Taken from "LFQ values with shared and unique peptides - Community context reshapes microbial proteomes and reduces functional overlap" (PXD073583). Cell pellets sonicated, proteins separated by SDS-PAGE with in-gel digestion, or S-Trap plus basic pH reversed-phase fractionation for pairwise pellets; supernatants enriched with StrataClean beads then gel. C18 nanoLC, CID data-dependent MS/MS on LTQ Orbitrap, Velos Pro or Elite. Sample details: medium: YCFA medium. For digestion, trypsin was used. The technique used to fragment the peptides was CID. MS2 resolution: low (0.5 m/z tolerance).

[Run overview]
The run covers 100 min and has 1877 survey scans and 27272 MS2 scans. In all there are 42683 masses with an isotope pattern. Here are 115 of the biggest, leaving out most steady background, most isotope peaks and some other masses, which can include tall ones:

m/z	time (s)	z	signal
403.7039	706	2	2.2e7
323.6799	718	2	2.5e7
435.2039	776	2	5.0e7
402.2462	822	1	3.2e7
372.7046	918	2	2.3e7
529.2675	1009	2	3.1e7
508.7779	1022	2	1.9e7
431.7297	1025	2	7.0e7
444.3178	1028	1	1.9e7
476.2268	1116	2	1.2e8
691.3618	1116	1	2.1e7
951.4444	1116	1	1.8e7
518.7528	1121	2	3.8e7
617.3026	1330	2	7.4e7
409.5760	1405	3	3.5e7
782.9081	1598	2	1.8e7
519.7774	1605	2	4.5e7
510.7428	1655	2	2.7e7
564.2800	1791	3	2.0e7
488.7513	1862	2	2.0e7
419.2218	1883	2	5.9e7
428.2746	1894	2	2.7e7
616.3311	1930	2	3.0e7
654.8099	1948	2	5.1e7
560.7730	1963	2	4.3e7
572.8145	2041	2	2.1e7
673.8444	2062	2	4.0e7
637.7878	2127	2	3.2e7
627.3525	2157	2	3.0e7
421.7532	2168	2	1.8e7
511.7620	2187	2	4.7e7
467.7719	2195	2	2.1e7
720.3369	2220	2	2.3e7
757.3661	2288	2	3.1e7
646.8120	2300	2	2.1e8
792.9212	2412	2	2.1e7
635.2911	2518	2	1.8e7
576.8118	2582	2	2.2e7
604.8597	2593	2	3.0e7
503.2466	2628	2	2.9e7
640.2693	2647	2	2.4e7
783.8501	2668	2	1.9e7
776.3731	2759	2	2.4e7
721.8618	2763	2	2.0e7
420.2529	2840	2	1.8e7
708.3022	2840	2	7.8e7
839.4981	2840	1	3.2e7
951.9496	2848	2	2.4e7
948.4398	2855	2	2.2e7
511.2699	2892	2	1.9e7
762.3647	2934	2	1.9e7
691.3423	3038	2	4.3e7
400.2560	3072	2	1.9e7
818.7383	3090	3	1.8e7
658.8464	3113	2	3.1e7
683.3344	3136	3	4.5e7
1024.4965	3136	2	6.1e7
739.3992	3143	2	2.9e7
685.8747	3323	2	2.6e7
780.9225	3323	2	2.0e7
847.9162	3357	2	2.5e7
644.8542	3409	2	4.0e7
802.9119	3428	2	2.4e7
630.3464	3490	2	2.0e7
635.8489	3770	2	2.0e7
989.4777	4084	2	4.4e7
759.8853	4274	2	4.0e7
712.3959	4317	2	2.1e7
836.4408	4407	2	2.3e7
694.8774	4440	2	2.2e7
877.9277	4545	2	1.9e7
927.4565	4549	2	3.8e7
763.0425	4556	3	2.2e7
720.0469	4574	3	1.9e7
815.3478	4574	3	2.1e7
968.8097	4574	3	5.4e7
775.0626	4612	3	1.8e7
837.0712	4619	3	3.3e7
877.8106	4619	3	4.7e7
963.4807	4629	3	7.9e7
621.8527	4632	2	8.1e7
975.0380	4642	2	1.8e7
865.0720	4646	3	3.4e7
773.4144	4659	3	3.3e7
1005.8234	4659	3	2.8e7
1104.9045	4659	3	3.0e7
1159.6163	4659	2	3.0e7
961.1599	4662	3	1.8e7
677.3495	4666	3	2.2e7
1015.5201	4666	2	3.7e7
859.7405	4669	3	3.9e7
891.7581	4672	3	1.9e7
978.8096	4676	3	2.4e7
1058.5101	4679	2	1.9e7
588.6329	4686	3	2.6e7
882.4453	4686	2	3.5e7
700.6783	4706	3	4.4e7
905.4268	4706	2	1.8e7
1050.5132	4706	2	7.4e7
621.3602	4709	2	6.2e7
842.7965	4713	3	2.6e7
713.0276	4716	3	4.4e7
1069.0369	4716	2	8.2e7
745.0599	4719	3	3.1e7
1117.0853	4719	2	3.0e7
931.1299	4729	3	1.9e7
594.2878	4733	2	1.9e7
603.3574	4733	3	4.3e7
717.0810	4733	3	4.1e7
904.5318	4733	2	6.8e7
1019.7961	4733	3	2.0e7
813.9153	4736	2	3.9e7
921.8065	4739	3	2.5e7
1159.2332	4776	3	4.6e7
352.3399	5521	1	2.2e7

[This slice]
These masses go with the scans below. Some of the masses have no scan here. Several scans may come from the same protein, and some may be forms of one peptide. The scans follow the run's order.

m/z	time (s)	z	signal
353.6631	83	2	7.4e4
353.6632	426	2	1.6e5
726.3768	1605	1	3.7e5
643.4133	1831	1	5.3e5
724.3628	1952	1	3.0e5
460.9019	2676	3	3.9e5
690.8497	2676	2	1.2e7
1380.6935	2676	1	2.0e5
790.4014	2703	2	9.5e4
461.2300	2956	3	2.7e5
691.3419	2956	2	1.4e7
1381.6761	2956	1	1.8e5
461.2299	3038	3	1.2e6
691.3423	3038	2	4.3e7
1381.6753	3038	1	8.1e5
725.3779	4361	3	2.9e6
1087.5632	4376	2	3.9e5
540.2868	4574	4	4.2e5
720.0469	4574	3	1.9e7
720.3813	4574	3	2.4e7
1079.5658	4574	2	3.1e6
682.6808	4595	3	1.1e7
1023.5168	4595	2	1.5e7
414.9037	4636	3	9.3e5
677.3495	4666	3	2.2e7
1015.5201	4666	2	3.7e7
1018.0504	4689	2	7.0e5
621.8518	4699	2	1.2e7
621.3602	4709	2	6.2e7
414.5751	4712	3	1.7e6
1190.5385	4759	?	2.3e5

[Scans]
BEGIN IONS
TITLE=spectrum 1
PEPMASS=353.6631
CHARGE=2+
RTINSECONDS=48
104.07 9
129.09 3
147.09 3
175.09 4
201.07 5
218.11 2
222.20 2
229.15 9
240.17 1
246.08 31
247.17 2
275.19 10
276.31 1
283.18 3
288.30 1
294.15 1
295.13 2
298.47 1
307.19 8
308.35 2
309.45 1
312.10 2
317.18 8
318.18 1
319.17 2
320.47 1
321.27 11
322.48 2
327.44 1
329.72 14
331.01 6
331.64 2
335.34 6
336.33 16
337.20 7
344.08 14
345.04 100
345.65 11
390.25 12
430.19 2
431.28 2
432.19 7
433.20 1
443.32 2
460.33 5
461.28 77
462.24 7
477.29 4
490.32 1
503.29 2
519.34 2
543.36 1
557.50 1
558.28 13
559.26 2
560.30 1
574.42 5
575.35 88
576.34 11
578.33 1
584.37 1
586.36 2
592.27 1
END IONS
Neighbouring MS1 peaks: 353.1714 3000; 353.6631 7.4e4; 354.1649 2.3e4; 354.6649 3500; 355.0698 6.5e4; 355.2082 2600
What each peak is: 147.09: y1, 201.07: y2-NH3, 229.15: b2-NH3, 246.08: b2, 275.19: y3, 317.18: b3, 345.04: parent-H2O^2+, 345.65: parent-NH3^2+, 390.25: y4, 432.19: b4, 433.20: b4 13C, 461.28: y5, 462.24: y5 13C, 558.28: y6-NH3, 559.26: y6-NH3 13C, 575.35: y6, 576.34: y6 13C
Candidate peptides:
1. MNAN(deam)GAK	99%

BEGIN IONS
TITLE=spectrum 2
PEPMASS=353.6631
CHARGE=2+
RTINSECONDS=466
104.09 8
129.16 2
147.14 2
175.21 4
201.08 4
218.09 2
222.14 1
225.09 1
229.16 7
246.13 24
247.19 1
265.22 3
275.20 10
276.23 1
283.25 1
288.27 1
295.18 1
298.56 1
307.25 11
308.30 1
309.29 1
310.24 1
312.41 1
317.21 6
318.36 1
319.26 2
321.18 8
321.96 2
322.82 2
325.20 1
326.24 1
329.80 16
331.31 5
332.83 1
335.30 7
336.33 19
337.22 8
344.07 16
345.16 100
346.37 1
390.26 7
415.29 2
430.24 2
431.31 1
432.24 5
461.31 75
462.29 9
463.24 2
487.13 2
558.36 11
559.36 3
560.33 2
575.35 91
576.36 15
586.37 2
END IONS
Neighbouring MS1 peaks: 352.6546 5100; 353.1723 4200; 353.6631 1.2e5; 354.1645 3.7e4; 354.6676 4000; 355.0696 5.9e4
Same precursor as scan 1, but 7 min later. Shared peaks include scan 1's b2, b3, b4, y3, y4, y5 and y6.
What each peak is: 129.16: y1-H2O, 229.16: b2-NH3, 246.13: b2, 275.20: y3, 317.21: b3, 390.26: y4, 415.29: b4-NH3, 432.24: b4, 461.31: y5, 462.29: y5 13C, 558.36: y6-NH3, 559.36: y6-NH3 13C, 575.35: y6, 576.36: y6 13C
Candidate peptides:
1. MNAN(deam)GAK	99%

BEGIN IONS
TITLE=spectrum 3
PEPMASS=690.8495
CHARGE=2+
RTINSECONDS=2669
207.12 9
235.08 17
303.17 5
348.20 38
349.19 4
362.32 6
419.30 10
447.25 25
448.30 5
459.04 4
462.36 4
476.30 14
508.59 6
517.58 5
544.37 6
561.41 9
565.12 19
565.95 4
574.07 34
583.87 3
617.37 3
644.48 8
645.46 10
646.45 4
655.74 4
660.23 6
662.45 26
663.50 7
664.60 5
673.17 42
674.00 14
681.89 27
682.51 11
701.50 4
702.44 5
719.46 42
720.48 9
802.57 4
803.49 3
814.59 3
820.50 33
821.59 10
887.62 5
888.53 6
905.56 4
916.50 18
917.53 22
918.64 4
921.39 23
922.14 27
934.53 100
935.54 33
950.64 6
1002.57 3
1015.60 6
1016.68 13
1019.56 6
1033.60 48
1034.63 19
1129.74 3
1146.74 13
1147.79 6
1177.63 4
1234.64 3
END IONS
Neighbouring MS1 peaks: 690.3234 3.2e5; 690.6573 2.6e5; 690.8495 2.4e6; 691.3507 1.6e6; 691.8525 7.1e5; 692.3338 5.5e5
What each peak is: 207.12: a2, 235.08: b2, 348.20: b3, 362.32: y4, 419.30: a4, 447.25: b4, 448.30: b4 13C, 476.30: y5, 517.58: y10^2+, 544.37: b5-NH3, 561.41: b5, 565.12: y11-H2O^2+, 574.07: y11^2+, 645.46: b6-NH3 or y6-NH3, 662.45: y6 or b6, 681.89: parent-H2O^2+, 719.46: y7, 720.48: y7 13C, 802.57: y8-H2O, 820.50: y8, 821.59: y8 13C, 887.62: b8-H2O, 888.53: b8-NH3, 905.56: b8, 916.50: y9-H2O, 917.53: y9-NH3, 918.64: y9-NH3 13C, 934.53: y9, 935.54: y9 13C, 1002.57: b9-NH3, 1015.60: y10-H2O, 1019.56: b9, 1033.60: y10, 1034.63: y10 13C, 1129.74: y11-NH3, 1146.74: y11, 1147.79: y11 13C, 1177.63: b11, 1234.64: b12
Candidate peptides:
1. AYLVNTGWNGTGK	99%

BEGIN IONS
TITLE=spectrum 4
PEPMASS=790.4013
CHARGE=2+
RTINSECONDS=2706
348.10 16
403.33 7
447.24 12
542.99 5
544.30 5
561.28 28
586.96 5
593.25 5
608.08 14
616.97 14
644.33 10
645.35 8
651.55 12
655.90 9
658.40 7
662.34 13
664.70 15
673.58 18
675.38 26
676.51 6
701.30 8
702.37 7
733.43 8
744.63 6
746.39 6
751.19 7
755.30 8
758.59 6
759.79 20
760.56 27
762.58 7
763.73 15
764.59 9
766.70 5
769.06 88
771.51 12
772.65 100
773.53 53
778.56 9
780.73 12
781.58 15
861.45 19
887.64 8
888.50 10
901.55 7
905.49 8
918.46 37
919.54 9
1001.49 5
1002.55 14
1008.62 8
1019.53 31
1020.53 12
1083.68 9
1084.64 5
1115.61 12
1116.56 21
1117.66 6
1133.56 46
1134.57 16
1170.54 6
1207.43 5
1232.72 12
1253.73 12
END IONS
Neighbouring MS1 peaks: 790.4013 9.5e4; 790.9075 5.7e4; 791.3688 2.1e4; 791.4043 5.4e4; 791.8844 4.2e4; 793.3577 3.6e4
Against scan 3, the neutral mass is about 199.10 Da heavier. The peaks in common include scan 3's b3, b4 and b8. Moved by the same mass: scan 3's y5 to 675.38 (y6 here), y7 to 918.46 (y8 here), y8 to 1019.53 (y9 here), y9 to 1133.56 (y10 here), y10 to 1232.72 (y11 here).
What each peak is: 348.10: b3, 403.33: y3, 447.24: b4, 561.28: y5 or b5, 616.97: y11^2+, 644.33: b6-H2O, 658.40: y6-NH3, 662.34: b6, 673.58: y12^2+, 675.38: y6, 676.51: y6 13C, 701.30: b7-H2O, 781.58: parent-H2O^2+, 861.45: y7, 888.50: b8-NH3, 901.55: y8-NH3, 905.49: b8, 918.46: y8, 919.54: y8 13C, 1002.55: b9-NH3 or y9-NH3, 1019.53: y9, 1020.53: y9 13C, 1116.56: y10-NH3, 1117.66: y10-NH3 13C, 1133.56: y10, 1134.57: y10 13C, 1232.72: y11
Candidate peptides:
1. AYLVNTGWNGTGK(carb)R	85%

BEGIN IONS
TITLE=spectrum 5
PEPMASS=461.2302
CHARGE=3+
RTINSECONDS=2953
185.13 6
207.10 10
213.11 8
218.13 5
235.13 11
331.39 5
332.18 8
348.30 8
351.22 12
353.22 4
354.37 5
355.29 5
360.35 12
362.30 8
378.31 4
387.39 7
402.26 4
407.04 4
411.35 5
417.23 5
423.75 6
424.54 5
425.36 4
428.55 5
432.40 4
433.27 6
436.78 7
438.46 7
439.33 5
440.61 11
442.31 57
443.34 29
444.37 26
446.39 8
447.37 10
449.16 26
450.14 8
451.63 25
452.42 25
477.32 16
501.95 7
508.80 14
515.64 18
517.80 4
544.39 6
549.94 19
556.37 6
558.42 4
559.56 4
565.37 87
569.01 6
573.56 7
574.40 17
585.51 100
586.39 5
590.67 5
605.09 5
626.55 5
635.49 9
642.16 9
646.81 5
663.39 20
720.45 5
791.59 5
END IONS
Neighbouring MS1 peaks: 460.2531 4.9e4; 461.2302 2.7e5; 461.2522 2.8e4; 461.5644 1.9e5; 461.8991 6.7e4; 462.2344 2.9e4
Against scan 3, this peptide measures about 0.98 Da heavier. The peaks in common include scan 3's b2, b3, b4, y4, y10^2+ and y11^2+.
What each peak is: 207.10: a2, 235.13: b2, 332.18: y6^2+ or b6^2+, 348.30: b3, 351.22: b7-H2O^2+, 360.35: b7^2+, 362.30: y4, 411.35: y8^2+, 447.37: b4, 477.32: y5, 508.80: y10-H2O^2+, 517.80: y10^2+, 544.39: b5-NH3, 565.37: y11-H2O^2+, 574.40: y11^2+, 663.39: y6, 720.45: y7
Candidate peptides:
1. AYLVNTGWN(deam)GTGK	98%

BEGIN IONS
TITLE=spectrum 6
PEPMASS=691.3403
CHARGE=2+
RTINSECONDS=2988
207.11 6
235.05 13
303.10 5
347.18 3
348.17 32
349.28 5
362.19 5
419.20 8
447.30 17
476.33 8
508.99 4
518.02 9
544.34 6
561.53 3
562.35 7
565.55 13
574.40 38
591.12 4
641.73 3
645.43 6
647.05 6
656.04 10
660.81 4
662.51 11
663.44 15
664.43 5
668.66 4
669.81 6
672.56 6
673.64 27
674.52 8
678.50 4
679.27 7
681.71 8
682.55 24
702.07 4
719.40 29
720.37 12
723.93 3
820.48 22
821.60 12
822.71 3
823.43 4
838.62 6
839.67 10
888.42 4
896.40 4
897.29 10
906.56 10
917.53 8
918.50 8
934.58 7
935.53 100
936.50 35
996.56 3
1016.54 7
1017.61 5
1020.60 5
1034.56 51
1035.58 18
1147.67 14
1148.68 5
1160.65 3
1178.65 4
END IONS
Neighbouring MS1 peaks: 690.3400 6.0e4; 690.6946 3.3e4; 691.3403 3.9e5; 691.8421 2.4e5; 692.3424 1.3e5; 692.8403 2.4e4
Same neutral mass as scan 5, in a different charge state. A modification may sit on another residue here, which would move the fragments between the two sites. Shared peaks include that scan's b2, b3, b4, y4, y10^2+ and y11^2+.
What each peak is: 207.11: a2, 235.05: b2, 348.17: b3, 362.19: y4, 447.30: b4, 476.33: y5, 518.02: y10^2+, 544.34: b5-H2O, 562.35: b5, 565.55: y11-H2O^2+, 574.40: y11^2+, 656.04: y12^2+, 662.51: y6, 663.44: b6, 664.43: b6 13C, 682.55: parent-H2O^2+, 719.40: y7, 820.48: y8, 821.60: y8 13C, 888.42: b8-H2O, 906.56: b8, 917.53: y9-H2O, 935.53: y9, 936.50: y9 13C, 1016.54: y10-H2O, 1020.60: b9, 1034.56: y10, 1035.58: y10 13C, 1147.67: y11, 1148.68: y11 13C, 1160.65: b11-H2O, 1178.65: b11
Candidate peptides:
1. AYLVN(deam)TGWNGTGK	99%

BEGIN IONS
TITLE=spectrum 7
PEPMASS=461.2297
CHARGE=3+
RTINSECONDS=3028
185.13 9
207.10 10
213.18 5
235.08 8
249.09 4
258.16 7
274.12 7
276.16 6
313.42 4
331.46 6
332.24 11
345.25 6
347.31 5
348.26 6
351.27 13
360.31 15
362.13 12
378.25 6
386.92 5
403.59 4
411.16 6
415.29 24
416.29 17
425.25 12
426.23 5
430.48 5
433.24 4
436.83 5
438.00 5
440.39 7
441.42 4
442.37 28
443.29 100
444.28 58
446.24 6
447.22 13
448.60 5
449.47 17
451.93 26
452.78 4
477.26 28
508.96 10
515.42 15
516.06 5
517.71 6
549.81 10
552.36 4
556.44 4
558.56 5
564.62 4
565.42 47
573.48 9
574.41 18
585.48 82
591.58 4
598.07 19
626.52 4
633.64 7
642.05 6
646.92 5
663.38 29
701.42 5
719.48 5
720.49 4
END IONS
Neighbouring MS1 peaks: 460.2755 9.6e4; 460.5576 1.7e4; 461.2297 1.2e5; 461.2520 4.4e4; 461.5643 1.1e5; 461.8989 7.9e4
Same neutral mass as scan 6, in a different charge state. A modification may sit on another residue here, which would move the fragments between the two sites. Recurring here: that scan's b2, b3, b4, y4 and y11^2+.
What each peak is: 207.10: a2, 235.08: b2, 348.26: b3, 351.27: b7-H2O^2+, 360.31: b7^2+, 362.13: y4, 447.22: b4, 477.26: y5, 508.96: y10-H2O^2+, 565.42: y11-H2O^2+, 574.41: y11^2+, 663.38: y6, 719.48: b7
Candidate peptides:
1. AYLVNTGWN(deam)GTGK	98%

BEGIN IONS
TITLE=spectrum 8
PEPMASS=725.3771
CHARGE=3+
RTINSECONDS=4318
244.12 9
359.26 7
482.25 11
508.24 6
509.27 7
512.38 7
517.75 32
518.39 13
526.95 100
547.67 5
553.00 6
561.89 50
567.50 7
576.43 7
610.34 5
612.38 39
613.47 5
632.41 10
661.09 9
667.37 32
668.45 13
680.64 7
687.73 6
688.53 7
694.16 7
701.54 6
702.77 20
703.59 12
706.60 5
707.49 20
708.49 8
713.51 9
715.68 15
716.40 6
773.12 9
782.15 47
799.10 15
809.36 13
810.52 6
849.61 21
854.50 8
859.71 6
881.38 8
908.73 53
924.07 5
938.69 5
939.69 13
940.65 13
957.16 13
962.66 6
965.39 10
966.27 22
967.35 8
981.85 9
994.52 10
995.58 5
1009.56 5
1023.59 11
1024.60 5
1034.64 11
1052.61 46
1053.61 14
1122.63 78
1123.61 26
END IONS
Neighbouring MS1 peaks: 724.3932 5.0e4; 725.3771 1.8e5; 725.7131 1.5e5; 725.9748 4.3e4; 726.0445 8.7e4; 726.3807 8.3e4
What each peak is: 244.12: y2, 359.26: y3, 512.38: b8^2+, 526.95: y10^2+, 553.00: b9-H2O^2+, 561.89: b9^2+, 576.43: y11^2+, 610.34: b10^2+, 612.38: y6, 613.47: y6 13C, 661.09: b11^2+, 707.49: y7-H2O, 716.40: b12-H2O^2+, 773.12: b13-H2O^2+, 782.15: b13^2+, 854.50: y8, 908.73: b16^2+, 957.16: b17-H2O^2+, 966.27: b17^2+, 1023.59: b8 or y18^2+, 1052.61: y10, 1053.61: y10 13C, 1122.63: b9, 1123.61: b9 13C
Candidate peptides:
1. KIPM(ox)FNFEVPTELPGVDPK	90%

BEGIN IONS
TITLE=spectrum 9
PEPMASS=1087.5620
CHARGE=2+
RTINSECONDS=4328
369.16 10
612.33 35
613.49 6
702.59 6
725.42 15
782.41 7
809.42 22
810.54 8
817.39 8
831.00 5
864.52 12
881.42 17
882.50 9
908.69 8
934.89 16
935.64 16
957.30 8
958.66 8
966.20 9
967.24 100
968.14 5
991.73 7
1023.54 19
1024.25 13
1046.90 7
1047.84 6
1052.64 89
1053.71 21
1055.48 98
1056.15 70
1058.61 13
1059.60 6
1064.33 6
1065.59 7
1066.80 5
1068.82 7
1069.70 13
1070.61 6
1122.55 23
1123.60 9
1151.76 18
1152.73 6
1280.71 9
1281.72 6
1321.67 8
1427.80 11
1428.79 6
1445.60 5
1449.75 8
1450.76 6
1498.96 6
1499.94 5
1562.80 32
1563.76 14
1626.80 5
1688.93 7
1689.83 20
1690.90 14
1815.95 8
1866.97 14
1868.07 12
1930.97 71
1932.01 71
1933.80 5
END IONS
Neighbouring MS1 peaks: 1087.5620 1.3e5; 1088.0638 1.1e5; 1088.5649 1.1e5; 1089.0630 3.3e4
The same neutral mass as scan 8, at another charge and at about the same time. Shared peaks include that scan's b9, b16^2+, b17^2+, y6 and y10.
What each peak is: 612.33: y6, 613.49: y6 13C, 725.42: y7, 908.69: b16^2+, 966.20: b17^2+, 967.24: y17^2+, 1023.54: b8, 1052.64: y10, 1053.71: y10 13C, 1122.55: b9, 1123.60: b9 13C, 1151.76: y11, 1152.73: y11 13C, 1280.71: y12, 1281.72: y12 13C, 1427.80: y13, 1428.79: y13 13C, 1449.75: b12, 1450.76: b12 13C, 1562.80: b13, 1563.76: b13 13C, 1815.95: b16, 1930.97: b17, 1932.01: b17 13C
Candidate peptides:
1. KIPM(ox)FNFEVPTELPGVDPK	99%

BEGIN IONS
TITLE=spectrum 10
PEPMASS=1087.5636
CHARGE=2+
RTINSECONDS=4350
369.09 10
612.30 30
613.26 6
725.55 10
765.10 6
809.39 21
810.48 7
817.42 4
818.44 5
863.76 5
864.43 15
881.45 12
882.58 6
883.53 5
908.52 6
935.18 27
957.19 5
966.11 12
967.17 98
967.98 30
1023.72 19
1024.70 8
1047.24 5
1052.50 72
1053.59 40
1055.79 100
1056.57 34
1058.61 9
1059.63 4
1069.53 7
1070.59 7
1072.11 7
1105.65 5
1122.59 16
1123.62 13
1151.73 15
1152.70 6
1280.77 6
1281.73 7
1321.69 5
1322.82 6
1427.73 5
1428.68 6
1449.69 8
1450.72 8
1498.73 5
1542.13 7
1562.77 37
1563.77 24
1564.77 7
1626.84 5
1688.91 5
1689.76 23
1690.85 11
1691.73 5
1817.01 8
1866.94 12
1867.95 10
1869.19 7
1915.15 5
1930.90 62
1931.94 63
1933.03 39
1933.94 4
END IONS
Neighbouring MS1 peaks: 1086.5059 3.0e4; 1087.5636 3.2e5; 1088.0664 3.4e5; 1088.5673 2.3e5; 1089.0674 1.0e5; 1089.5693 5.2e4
Same neutral mass as scan 8, in a different charge state. The peaks in common include that scan's b9, b16^2+, b17^2+, y6 and y10.
What each peak is: 612.30: y6, 613.26: y6 13C, 725.55: y7, 908.52: b16^2+, 966.11: b17^2+, 967.17: y17^2+, 1023.72: y18^2+ or b8, 1052.50: y10, 1053.59: y10 13C, 1105.65: b9-NH3, 1122.59: b9, 1123.62: b9 13C, 1151.73: y11, 1152.70: y11 13C, 1280.77: y12, 1427.73: y13, 1428.68: y13 13C, 1449.69: b12, 1450.72: b12 13C, 1562.77: b13, 1563.77: b13 13C, 1930.90: b17, 1931.94: b17 13C
Candidate peptides:
1. KIPM(ox)FNFEVPTELPGVDPK	99%

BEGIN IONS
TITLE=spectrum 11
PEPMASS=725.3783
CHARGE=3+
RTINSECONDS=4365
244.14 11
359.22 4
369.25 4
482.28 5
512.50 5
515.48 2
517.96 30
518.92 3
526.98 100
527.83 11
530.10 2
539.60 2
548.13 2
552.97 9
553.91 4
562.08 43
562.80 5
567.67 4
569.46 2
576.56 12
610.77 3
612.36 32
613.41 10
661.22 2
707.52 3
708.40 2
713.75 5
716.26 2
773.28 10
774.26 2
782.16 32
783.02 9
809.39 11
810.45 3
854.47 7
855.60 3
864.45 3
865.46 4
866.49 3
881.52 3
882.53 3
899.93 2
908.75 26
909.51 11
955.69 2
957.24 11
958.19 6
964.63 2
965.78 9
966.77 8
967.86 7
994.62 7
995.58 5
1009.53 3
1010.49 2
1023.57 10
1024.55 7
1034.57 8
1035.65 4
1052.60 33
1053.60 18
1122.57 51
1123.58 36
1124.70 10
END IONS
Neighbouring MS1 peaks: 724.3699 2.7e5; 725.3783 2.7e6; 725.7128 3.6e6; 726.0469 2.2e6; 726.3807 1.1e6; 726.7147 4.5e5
Same neutral mass as scan 10, in a different charge state and at about the same time. Recurring here: scan 10's b9, b16^2+, b17^2+, y6 and y10.
What each peak is: 244.14: y2, 359.22: y3, 517.96: y10-H2O^2+, 526.98: y10^2+, 552.97: b9-H2O^2+, 562.08: b9^2+, 576.56: y11^2+, 612.36: y6, 613.41: y6 13C, 707.52: y7-H2O, 782.16: b13^2+, 854.47: y8, 855.60: y8 13C, 908.75: b16^2+, 957.24: b17-H2O^2+, 965.78: b17^2+, 1023.57: b8 or y18^2+, 1034.57: y10-H2O, 1035.65: y10-H2O 13C, 1052.60: y10, 1053.60: y10 13C, 1122.57: b9, 1123.58: b9 13C
Candidate peptides:
1. KIPM(ox)FNFEVPTELPGVDPK	99%

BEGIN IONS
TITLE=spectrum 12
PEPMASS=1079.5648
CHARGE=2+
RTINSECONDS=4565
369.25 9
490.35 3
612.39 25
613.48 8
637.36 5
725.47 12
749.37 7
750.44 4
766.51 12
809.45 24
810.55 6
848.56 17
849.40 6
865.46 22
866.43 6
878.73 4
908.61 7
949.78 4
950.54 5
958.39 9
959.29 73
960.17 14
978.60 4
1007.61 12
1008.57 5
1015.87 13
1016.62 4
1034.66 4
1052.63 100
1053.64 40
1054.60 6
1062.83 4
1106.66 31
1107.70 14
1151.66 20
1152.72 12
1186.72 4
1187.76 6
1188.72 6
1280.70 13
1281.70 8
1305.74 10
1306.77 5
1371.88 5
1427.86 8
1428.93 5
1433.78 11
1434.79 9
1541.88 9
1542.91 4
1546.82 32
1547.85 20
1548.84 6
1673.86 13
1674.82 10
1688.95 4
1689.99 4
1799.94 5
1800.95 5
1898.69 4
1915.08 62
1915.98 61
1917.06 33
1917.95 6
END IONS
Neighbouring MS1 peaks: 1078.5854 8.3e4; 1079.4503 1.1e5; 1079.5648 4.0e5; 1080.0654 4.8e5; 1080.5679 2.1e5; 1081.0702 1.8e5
Relative to scan 9, the neutral mass is about 15.99 Da lighter. Shared peaks include that scan's y6, y7, y10, y11, y12 and y13. Moved by the same mass: that scan's b8 to 1007.61, b9 to 1106.66, b12 to 1433.78, b13 to 1546.82, b16 to 1799.94.
What each peak is: 612.39: y6, 613.48: y6 13C, 725.47: y7, 959.29: y17^2+, 1007.61: b8, 1008.57: b8 13C, 1015.87: y18^2+, 1034.66: y10-H2O, 1052.63: y10, 1053.64: y10 13C, 1106.66: b9, 1107.70: b9 13C, 1151.66: y11, 1152.72: y11 13C, 1186.72: b10-NH3, 1280.70: y12, 1281.70: y12 13C, 1427.86: y13, 1428.93: y13 13C, 1433.78: b12, 1434.79: b12 13C, 1541.88: y14, 1542.91: y14 13C, 1546.82: b13, 1547.85: b13 13C, 1688.95: y15, 1689.99: y15 13C, 1799.94: b16, 1800.95: b16 13C, 1915.08: b17, 1915.98: b17 13C
Candidate peptides:
1. KIPMFNFEVPTELPGVDPK	99%

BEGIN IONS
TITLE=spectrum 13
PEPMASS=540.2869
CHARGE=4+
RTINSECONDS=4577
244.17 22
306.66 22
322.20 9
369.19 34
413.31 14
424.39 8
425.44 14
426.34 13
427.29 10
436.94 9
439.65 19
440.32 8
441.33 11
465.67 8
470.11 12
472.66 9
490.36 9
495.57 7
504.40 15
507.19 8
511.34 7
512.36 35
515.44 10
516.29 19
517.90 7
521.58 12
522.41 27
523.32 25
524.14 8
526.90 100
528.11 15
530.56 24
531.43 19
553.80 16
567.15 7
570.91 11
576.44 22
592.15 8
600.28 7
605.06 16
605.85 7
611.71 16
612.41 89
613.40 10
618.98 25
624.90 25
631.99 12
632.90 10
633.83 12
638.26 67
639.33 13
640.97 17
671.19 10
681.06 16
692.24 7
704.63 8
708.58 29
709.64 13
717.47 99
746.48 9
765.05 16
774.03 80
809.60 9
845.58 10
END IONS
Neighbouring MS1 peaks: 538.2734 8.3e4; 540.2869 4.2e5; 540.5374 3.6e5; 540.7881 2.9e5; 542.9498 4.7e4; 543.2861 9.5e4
Against scan 8, the neutral mass is about 15.99 Da lighter. The peaks in common include that scan's y2, y6, y10^2+ and y11^2+. Shifted by that mass, divided by the ion's charge: scan 8's b8^2+ to 504.40, b9^2+ to 553.80, b13^2+ to 774.03.
What each peak is: 244.17: y2, 322.20: b3-NH3, 504.40: b8^2+, 515.44: y5, 517.90: y10-H2O^2+, 526.90: y10^2+, 553.80: b9^2+, 576.44: y11^2+, 600.28: b5-NH3, 612.41: y6, 613.40: y6 13C, 640.97: y12^2+, 717.47: b12^2+, 774.03: b13^2+
Candidate peptides:
1. KIPMFNFEVPTELPGVDPK	99%

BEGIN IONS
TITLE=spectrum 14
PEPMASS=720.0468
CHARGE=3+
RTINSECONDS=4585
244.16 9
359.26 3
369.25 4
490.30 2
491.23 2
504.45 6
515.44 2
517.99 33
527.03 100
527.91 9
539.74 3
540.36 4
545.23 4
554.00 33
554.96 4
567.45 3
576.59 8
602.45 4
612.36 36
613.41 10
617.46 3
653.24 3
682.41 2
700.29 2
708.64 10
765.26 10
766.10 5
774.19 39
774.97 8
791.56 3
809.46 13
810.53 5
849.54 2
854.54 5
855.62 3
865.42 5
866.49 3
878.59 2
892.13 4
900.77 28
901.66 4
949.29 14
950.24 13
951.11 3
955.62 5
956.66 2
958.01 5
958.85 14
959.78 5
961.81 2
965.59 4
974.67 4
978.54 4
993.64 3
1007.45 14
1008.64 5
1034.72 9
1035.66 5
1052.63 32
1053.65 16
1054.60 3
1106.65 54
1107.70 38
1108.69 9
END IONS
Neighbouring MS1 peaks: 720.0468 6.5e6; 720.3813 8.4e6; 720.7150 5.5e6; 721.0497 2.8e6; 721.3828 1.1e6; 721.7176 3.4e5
Same neutral mass as scan 13, in a different charge state and at about the same time. Recurring here: scan 13's b9^2+, b13^2+, y2, y5, y6 and y10^2+.
What each peak is: 244.16: y2, 359.26: y3, 515.44: y5, 517.99: y10-H2O^2+, 527.03: y10^2+, 554.00: b9^2+, 602.45: b10^2+, 612.36: y6, 613.41: y6 13C, 617.46: b5, 708.64: b12-H2O^2+, 765.26: b13-H2O^2+ or b13-NH3^2+, 774.19: b13^2+, 854.54: y8, 855.62: y8 13C, 900.77: b16^2+, 949.29: b17-H2O^2+, 955.62: y9, 956.66: y9 13C, 958.01: b17^2+, 958.85: y17^2+, 1007.45: b8, 1008.64: b8 13C, 1052.63: y10, 1053.65: y10 13C, 1106.65: b9, 1107.70: b9 13C
Candidate peptides:
1. KIPMFNFEVPTELPGVDPK	99%

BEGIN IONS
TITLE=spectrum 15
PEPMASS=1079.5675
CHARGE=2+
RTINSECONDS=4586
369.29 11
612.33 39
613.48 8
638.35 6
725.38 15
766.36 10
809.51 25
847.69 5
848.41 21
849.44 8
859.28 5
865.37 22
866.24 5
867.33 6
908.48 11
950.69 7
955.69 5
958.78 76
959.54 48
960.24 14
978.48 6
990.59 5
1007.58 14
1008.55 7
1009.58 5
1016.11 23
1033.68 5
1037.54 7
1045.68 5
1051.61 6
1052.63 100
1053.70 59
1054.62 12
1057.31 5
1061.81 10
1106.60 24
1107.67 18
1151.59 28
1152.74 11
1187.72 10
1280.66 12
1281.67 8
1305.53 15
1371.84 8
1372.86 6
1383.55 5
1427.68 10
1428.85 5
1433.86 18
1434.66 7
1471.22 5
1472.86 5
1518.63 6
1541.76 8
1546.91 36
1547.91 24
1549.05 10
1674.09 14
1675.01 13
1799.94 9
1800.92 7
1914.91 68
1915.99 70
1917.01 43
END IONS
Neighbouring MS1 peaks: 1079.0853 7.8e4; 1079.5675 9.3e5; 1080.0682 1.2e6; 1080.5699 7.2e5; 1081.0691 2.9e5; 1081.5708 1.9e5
Same neutral mass as scan 14, at another charge and at about the same time. Recurring here: scan 14's b8, b9, y6, y9 and y10.
What each peak is: 612.33: y6, 613.48: y6 13C, 725.38: y7, 955.69: y9, 990.59: b8-NH3, 1007.58: b8, 1008.55: b8 13C, 1052.63: y10, 1053.70: y10 13C, 1106.60: b9, 1107.67: b9 13C, 1151.59: y11, 1152.74: y11 13C, 1280.66: y12, 1281.67: y12 13C, 1427.68: y13, 1428.85: y13 13C, 1433.86: b12, 1434.66: b12 13C, 1541.76: y14, 1546.91: b13, 1547.91: b13 13C, 1799.94: b16, 1800.92: b16 13C, 1914.91: b17, 1915.99: b17 13C, 1917.01: y17
Candidate peptides:
1. KIPMFNFEVPTELPGVDPK	99%

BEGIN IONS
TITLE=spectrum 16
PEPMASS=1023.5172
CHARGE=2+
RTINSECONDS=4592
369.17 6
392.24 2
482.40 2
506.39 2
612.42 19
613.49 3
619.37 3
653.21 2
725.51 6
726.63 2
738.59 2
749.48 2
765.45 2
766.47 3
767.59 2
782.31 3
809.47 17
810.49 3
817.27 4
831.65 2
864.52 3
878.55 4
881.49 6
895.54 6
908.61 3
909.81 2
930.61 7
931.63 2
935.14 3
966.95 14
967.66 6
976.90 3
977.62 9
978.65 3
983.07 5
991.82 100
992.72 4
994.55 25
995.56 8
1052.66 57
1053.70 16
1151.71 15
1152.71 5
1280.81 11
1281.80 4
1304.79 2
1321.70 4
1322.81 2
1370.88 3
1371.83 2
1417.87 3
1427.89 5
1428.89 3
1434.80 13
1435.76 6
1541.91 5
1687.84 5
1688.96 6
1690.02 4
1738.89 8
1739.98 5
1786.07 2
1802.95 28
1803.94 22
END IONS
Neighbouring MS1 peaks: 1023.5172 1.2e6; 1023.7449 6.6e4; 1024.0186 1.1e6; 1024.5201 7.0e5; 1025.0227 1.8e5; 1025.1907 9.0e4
Against scan 9, the neutral mass is about 128.09 Da lighter. The peaks in common include that scan's y6, y7, y10, y11, y12, y13 and y17^2+. Moved by the same mass: scan 9's b8 to 895.54 (b7 here), b9 to 994.55 (b8 here), b12 to 1321.70 (b11 here), b13 to 1434.80 (b12 here), b16 to 1687.84 (b15 here).
What each peak is: 612.42: y6, 613.49: y6 13C, 619.37: b5, 725.51: y7, 726.63: y7 13C, 749.48: b6-NH3, 766.47: b6, 767.59: b6 13C, 878.55: b7-NH3, 895.54: b7, 966.95: y17^2+, 977.62: b8-NH3, 978.65: b8-NH3 13C, 994.55: b8, 995.56: b8 13C, 1052.66: y10, 1053.70: y10 13C, 1151.71: y11, 1152.71: y11 13C, 1280.81: y12, 1281.80: y12 13C, 1321.70: b11, 1322.81: b11 13C, 1417.87: b12-NH3, 1427.89: y13, 1428.89: y13 13C, 1434.80: b12, 1435.76: b12 13C, 1541.91: y14, 1687.84: b15, 1688.96: y15, 1690.02: y15 13C, 1802.95: b16, 1803.94: b16 13C
Candidate peptides:
1. IPM(ox)FNFEVPTELPGVDPK	99%

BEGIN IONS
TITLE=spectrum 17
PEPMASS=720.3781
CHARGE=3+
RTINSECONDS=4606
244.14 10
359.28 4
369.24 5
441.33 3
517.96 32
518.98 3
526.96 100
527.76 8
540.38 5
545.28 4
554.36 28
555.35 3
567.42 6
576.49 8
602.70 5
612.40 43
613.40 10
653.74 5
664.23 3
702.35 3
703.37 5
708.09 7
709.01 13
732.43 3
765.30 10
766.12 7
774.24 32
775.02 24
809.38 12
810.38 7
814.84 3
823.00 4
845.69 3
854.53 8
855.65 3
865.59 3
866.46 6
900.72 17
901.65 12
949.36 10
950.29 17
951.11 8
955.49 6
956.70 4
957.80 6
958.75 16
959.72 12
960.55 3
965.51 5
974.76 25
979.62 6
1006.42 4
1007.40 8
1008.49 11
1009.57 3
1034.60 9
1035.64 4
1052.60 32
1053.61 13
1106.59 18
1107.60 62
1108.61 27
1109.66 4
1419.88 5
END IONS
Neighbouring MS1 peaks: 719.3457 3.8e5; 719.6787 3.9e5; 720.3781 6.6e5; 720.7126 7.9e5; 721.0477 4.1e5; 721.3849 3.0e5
Against scan 15, this peptide measures about 0.99 Da heavier. Recurring here: that scan's y6, y9 and y10.
What each peak is: 244.14: y2, 359.28: y3, 441.33: y4-NH3, 517.96: y10-H2O^2+, 526.96: y10^2+, 545.28: b9-H2O^2+, 554.36: b9^2+, 567.42: y11-H2O^2+, 576.49: y11^2+, 612.40: y6, 613.40: y6 13C, 709.01: b12-H2O^2+, 732.43: b6, 774.24: b13^2+, 823.00: b14^2+, 845.69: y15^2+, 854.53: y8, 855.65: y8 13C, 955.49: y9, 958.75: b17^2+, 1008.49: b8, 1009.57: b8 13C, 1034.60: y10-H2O, 1035.64: y10-H2O 13C, 1052.60: y10, 1053.61: y10 13C, 1107.60: b9, 1108.61: b9 13C
Candidate peptides:
1. KIPMFN(deam)FEVPTELPGVDPK	95%

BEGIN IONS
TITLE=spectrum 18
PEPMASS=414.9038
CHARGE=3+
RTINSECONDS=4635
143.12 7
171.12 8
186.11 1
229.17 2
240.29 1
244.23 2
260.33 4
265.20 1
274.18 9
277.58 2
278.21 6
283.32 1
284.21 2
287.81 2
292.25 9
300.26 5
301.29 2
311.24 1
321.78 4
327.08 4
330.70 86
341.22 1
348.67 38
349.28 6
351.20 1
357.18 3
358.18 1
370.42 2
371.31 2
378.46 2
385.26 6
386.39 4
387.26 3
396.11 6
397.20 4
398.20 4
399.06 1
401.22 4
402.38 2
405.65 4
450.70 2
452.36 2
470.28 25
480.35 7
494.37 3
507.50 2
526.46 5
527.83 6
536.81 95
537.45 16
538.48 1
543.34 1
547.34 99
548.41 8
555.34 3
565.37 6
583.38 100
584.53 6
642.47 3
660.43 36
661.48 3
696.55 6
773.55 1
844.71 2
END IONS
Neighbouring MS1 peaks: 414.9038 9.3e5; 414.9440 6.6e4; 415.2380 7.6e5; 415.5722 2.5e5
What each peak is: 143.12: a2, 171.12: b2, 260.33: y2, 274.18: y5^2+, 292.25: b6^2+, 330.70: y6^2+, 348.67: b7^2+, 452.36: b5-H2O, 470.28: b5, 480.35: y9^2+, 536.81: y10^2+, 547.34: y5, 548.41: y5 13C, 565.37: b6-H2O, 583.38: b6, 584.53: b6 13C, 660.43: y6, 661.48: y6 13C, 696.55: b7
Candidate peptides:
1. GIIDAILN(deam)GDIK	90%

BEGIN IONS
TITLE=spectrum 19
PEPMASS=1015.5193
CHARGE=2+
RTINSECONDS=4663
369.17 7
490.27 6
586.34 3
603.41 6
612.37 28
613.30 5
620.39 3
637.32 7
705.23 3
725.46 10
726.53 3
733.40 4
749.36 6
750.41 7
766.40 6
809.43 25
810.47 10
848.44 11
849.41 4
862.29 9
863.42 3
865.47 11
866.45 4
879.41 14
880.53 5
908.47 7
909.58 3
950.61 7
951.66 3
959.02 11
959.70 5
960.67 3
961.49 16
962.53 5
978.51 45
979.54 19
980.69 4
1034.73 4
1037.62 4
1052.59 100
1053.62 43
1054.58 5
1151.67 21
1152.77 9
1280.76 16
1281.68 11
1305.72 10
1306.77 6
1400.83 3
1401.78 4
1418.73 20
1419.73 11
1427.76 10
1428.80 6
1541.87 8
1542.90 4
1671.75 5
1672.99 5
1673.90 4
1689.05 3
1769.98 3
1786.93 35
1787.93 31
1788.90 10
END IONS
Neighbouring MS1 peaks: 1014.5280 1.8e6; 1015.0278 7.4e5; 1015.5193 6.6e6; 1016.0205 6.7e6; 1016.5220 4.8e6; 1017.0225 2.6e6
Relative to scan 16, the neutral mass is about 16.00 Da lighter. Shared peaks include scan 16's y6, y7, y10, y11, y12, y13 and y14. Shifted by that mass: scan 16's b5 to 603.41, b6 to 750.41, b7 to 879.41, b8 to 978.51, b11 to 1305.72.
What each peak is: 586.34: b5-NH3, 603.41: b5, 612.37: y6, 613.30: y6 13C, 725.46: y7, 726.53: y7 13C, 733.40: b6-NH3, 750.41: b6, 862.29: b7-NH3, 863.42: b7-NH3 13C, 879.41: b7, 880.53: b7 13C, 950.61: a8, 959.02: y17^2+, 961.49: b8-NH3, 962.53: b8-NH3 13C, 978.51: b8, 979.54: b8 13C, 1034.73: y10-H2O, 1052.59: y10, 1053.62: y10 13C, 1151.67: y11, 1152.77: y11 13C, 1280.76: y12, 1281.68: y12 13C, 1305.72: b11, 1306.77: b11 13C, 1400.83: b12-H2O, 1401.78: b12-NH3, 1418.73: b12, 1419.73: b12 13C, 1427.76: y13, 1428.80: y13 13C, 1541.87: y14, 1542.90: y14 13C, 1769.98: b16-NH3, 1786.93: b16, 1787.93: b16 13C
Candidate peptides:
1. IPMFNFEVPTELPGVDPK	99%

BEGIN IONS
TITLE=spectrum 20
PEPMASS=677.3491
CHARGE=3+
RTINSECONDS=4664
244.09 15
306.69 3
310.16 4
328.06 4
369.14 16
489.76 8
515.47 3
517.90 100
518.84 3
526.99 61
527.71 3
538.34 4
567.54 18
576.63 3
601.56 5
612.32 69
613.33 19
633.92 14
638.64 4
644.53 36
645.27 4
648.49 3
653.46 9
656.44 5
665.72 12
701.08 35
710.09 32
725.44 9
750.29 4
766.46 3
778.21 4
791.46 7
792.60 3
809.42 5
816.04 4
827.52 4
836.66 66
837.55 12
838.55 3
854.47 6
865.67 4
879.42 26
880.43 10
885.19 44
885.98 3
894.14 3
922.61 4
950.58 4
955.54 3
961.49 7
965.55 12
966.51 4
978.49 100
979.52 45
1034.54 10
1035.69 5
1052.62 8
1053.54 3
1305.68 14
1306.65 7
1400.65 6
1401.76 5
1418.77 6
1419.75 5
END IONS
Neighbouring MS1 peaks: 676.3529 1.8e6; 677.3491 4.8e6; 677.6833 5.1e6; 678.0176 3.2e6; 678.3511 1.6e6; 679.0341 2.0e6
Same neutral mass as scan 19, in a different charge state and at about the same time. Recurring here: that scan's b6, b7, b8, b11, b12, y6, y7 and y10.
What each peak is: 244.09: y2, 306.69: y6^2+, 489.76: b8^2+, 517.90: y10-H2O^2+, 526.99: y10^2+, 538.34: b9^2+, 567.54: y11-H2O^2+, 576.63: y11^2+, 612.32: y6, 613.33: y6 13C, 644.53: b11-H2O^2+, 653.46: b11^2+, 701.08: b12-H2O^2+, 710.09: b12^2+, 725.44: y7, 750.29: b6, 827.52: b15-H2O^2+, 836.66: b15^2+, 854.47: y8, 879.42: b7, 880.43: b7 13C, 885.19: b16-H2O^2+, 894.14: b16^2+, 955.54: y9, 961.49: b8-NH3, 978.49: b8, 979.52: b8 13C, 1034.54: y10-H2O, 1035.69: y10-H2O 13C, 1052.62: y10, 1053.54: y10 13C, 1305.68: b11, 1306.65: b11 13C, 1418.77: b12, 1419.75: b12 13C
Candidate peptides:
1. IPMFNFEVPTELPGVDPK	99%

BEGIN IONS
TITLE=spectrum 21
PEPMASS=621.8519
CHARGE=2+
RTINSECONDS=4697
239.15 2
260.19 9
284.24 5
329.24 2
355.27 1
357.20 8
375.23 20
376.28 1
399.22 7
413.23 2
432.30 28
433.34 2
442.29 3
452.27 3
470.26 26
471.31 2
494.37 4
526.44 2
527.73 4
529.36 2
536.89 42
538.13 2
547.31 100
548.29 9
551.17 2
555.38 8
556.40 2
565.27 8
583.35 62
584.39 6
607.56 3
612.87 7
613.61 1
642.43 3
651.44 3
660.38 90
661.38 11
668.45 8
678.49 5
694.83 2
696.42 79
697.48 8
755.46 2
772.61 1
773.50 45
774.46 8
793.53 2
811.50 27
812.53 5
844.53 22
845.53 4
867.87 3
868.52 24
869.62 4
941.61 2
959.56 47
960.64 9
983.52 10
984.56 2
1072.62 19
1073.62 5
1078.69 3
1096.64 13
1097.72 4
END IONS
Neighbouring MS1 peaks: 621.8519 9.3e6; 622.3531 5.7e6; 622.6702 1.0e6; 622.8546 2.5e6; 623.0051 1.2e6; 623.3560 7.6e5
The same neutral mass as scan 18, in a different charge state. Shared peaks include scan 18's b5, b6, b7, y2, y5, y6 and y10^2+.
What each peak is: 260.19: y2, 284.24: b3, 357.20: y3-H2O, 375.23: y3, 376.28: y3 13C, 399.22: b4, 432.30: y4, 433.34: y4 13C, 442.29: a5, 452.27: b5-H2O, 470.26: b5, 471.31: b5 13C, 529.36: y5-H2O, 536.89: y10^2+, 547.31: y5, 548.29: y5 13C, 555.38: a6, 565.27: b6-H2O, 583.35: b6, 584.39: b6 13C, 612.87: parent-H2O^2+, 642.43: y6-H2O, 660.38: y6, 661.38: y6 13C, 668.45: a7, 678.49: b7-H2O, 696.42: b7, 697.48: b7 13C, 755.46: y7-H2O, 773.50: y7, 774.46: y7 13C, 811.50: b8, 812.53: b8 13C, 844.53: y8, 845.53: y8 13C, 868.52: b9, 869.62: b9 13C, 959.56: y9, 960.64: y9 13C, 983.52: b10, 984.56: b10 13C, 1072.62: y10, 1073.62: y10 13C, 1078.69: b11-H2O, 1096.64: b11, 1097.72: b11 13C
Candidate peptides:
1. GIIDAILN(deam)GDIK	99%

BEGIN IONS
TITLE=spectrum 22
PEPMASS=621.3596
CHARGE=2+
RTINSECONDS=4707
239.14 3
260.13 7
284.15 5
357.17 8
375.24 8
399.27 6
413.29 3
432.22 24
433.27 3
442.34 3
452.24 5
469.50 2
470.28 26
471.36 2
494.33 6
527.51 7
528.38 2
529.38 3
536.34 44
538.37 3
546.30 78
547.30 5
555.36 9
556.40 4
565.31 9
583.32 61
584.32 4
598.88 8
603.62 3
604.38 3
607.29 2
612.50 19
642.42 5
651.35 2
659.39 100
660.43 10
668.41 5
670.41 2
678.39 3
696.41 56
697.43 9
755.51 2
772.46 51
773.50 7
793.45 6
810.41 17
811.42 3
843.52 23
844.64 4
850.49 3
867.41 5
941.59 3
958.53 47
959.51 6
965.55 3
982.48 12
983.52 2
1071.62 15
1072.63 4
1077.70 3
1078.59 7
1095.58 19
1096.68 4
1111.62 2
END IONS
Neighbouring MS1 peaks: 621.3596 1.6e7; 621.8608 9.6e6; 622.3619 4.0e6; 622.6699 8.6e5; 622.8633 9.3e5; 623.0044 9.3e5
Compared with scan 21, this peptide measures about 0.98 Da lighter. Shared peaks include that scan's b3, b4, b5, b6, b7, y2, y3 and y4.
What each peak is: 260.13: y2, 284.15: b3, 357.17: y3-H2O, 375.24: y3, 399.27: b4, 432.22: y4, 433.27: y4 13C, 442.34: a5, 452.24: b5-H2O, 470.28: b5, 471.36: b5 13C, 536.34: y10^2+, 546.30: y5, 547.30: y5 13C, 555.36: a6, 565.31: b6-H2O, 583.32: b6, 584.32: b6 13C, 612.50: parent-H2O^2+, 642.42: y6-NH3, 659.39: y6, 660.43: y6 13C, 668.41: a7, 678.39: b7-H2O, 696.41: b7, 697.43: b7 13C, 755.51: y7-NH3, 772.46: y7, 773.50: y7 13C, 793.45: b8-NH3, 810.41: b8, 811.42: b8 13C, 843.52: y8, 844.64: y8 13C, 850.49: b9-NH3, 867.41: b9, 941.59: y9-NH3, 958.53: y9, 959.51: y9 13C, 965.55: b10-NH3, 982.48: b10, 983.52: b10 13C, 1071.62: y10, 1072.63: y10 13C, 1077.70: b11-H2O, 1078.59: b11-NH3, 1095.58: b11, 1096.68: b11 13C
Candidate peptides:
1. GIIDAILNGDIK	99%

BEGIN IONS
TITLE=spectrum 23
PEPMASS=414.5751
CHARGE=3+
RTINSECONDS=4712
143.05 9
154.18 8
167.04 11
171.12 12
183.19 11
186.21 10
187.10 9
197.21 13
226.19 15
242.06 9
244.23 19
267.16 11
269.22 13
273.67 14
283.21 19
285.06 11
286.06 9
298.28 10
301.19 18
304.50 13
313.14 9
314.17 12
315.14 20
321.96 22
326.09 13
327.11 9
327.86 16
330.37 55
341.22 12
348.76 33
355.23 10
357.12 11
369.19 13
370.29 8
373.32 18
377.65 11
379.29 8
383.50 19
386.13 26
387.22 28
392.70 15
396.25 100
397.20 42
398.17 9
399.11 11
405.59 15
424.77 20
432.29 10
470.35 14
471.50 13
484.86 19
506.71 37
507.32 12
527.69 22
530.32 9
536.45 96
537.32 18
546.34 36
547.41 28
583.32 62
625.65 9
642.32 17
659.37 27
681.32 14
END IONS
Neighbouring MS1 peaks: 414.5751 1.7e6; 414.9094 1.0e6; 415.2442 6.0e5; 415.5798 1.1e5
The same neutral mass as scan 22, at another charge and at about the same time. The peaks in common include scan 22's b4, b5, b6, y4, y5, y6 and y10^2+.
What each peak is: 171.12: b2, 330.37: y6^2+, 348.76: b7^2+, 399.11: b4, 432.29: y4, 470.35: b5, 536.45: y10^2+, 546.34: y5, 583.32: b6, 659.37: y6
Candidate peptides:
1. GIIDAILNGDIK	99%

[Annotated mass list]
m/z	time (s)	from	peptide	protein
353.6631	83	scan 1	MNAN(deam)GAK	pckA
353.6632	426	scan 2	MNAN(deam)GAK	pckA
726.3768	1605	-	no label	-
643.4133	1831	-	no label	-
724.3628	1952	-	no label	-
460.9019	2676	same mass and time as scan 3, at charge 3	AYLVNTGWNGTGK	pckA
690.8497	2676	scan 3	AYLVNTGWNGTGK	pckA
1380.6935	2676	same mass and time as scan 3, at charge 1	AYLVNTGWNGTGK	pckA
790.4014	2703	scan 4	AYLVNTGWNGTGK(carb)R	pckA
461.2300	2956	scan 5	AYLVNTGWN(deam)GTGK	pckA
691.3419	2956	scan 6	AYLVN(deam)TGWNGTGK	pckA
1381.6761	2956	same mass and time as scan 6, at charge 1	AYLVN(deam)TGWNGTGK	pckA
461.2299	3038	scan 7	AYLVNTGWN(deam)GTGK	pckA
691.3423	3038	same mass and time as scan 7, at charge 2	AYLVNTGWN(deam)GTGK	pckA
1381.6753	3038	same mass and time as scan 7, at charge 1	AYLVNTGWN(deam)GTGK	pckA
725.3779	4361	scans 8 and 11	KIPM(ox)FNFEVPTELPGVDPK	pckA
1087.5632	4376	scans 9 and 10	KIPM(ox)FNFEVPTELPGVDPK	pckA
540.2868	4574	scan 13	KIPMFNFEVPTELPGVDPK	pckA
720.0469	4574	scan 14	KIPMFNFEVPTELPGVDPK	pckA
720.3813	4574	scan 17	KIPMFN(deam)FEVPTELPGVDPK	pckA
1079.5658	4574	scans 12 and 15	KIPMFNFEVPTELPGVDPK	pckA
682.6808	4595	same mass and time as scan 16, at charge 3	IPM(ox)FNFEVPTELPGVDPK	pckA
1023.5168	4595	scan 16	IPM(ox)FNFEVPTELPGVDPK	pckA
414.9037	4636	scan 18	GIIDAILN(deam)GDIK	pckA
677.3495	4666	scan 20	IPMFNFEVPTELPGVDPK	pckA
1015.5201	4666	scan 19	IPMFNFEVPTELPGVDPK	pckA
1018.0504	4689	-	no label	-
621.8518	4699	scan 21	GIIDAILN(deam)GDIK	pckA
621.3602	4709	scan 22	GIIDAILNGDIK	pckA
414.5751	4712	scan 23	GIIDAILNGDIK	pckA
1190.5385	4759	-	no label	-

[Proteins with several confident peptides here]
- Scans 1, 2, 3, 4, 5, 6, 7, 8, 9, 10, 11, 12, 13, 14, 15, 16, 17, 18, 19, 20, 21, 22 and 23: 6 peptides of Phosphoenolpyruvate carboxykinase (ATP) (pckA, A0A1M6AEM9, Butyrivibrio fibrisolvens). These scans cover residues 426-446, 454-465 and 471-489 of its 537 residues.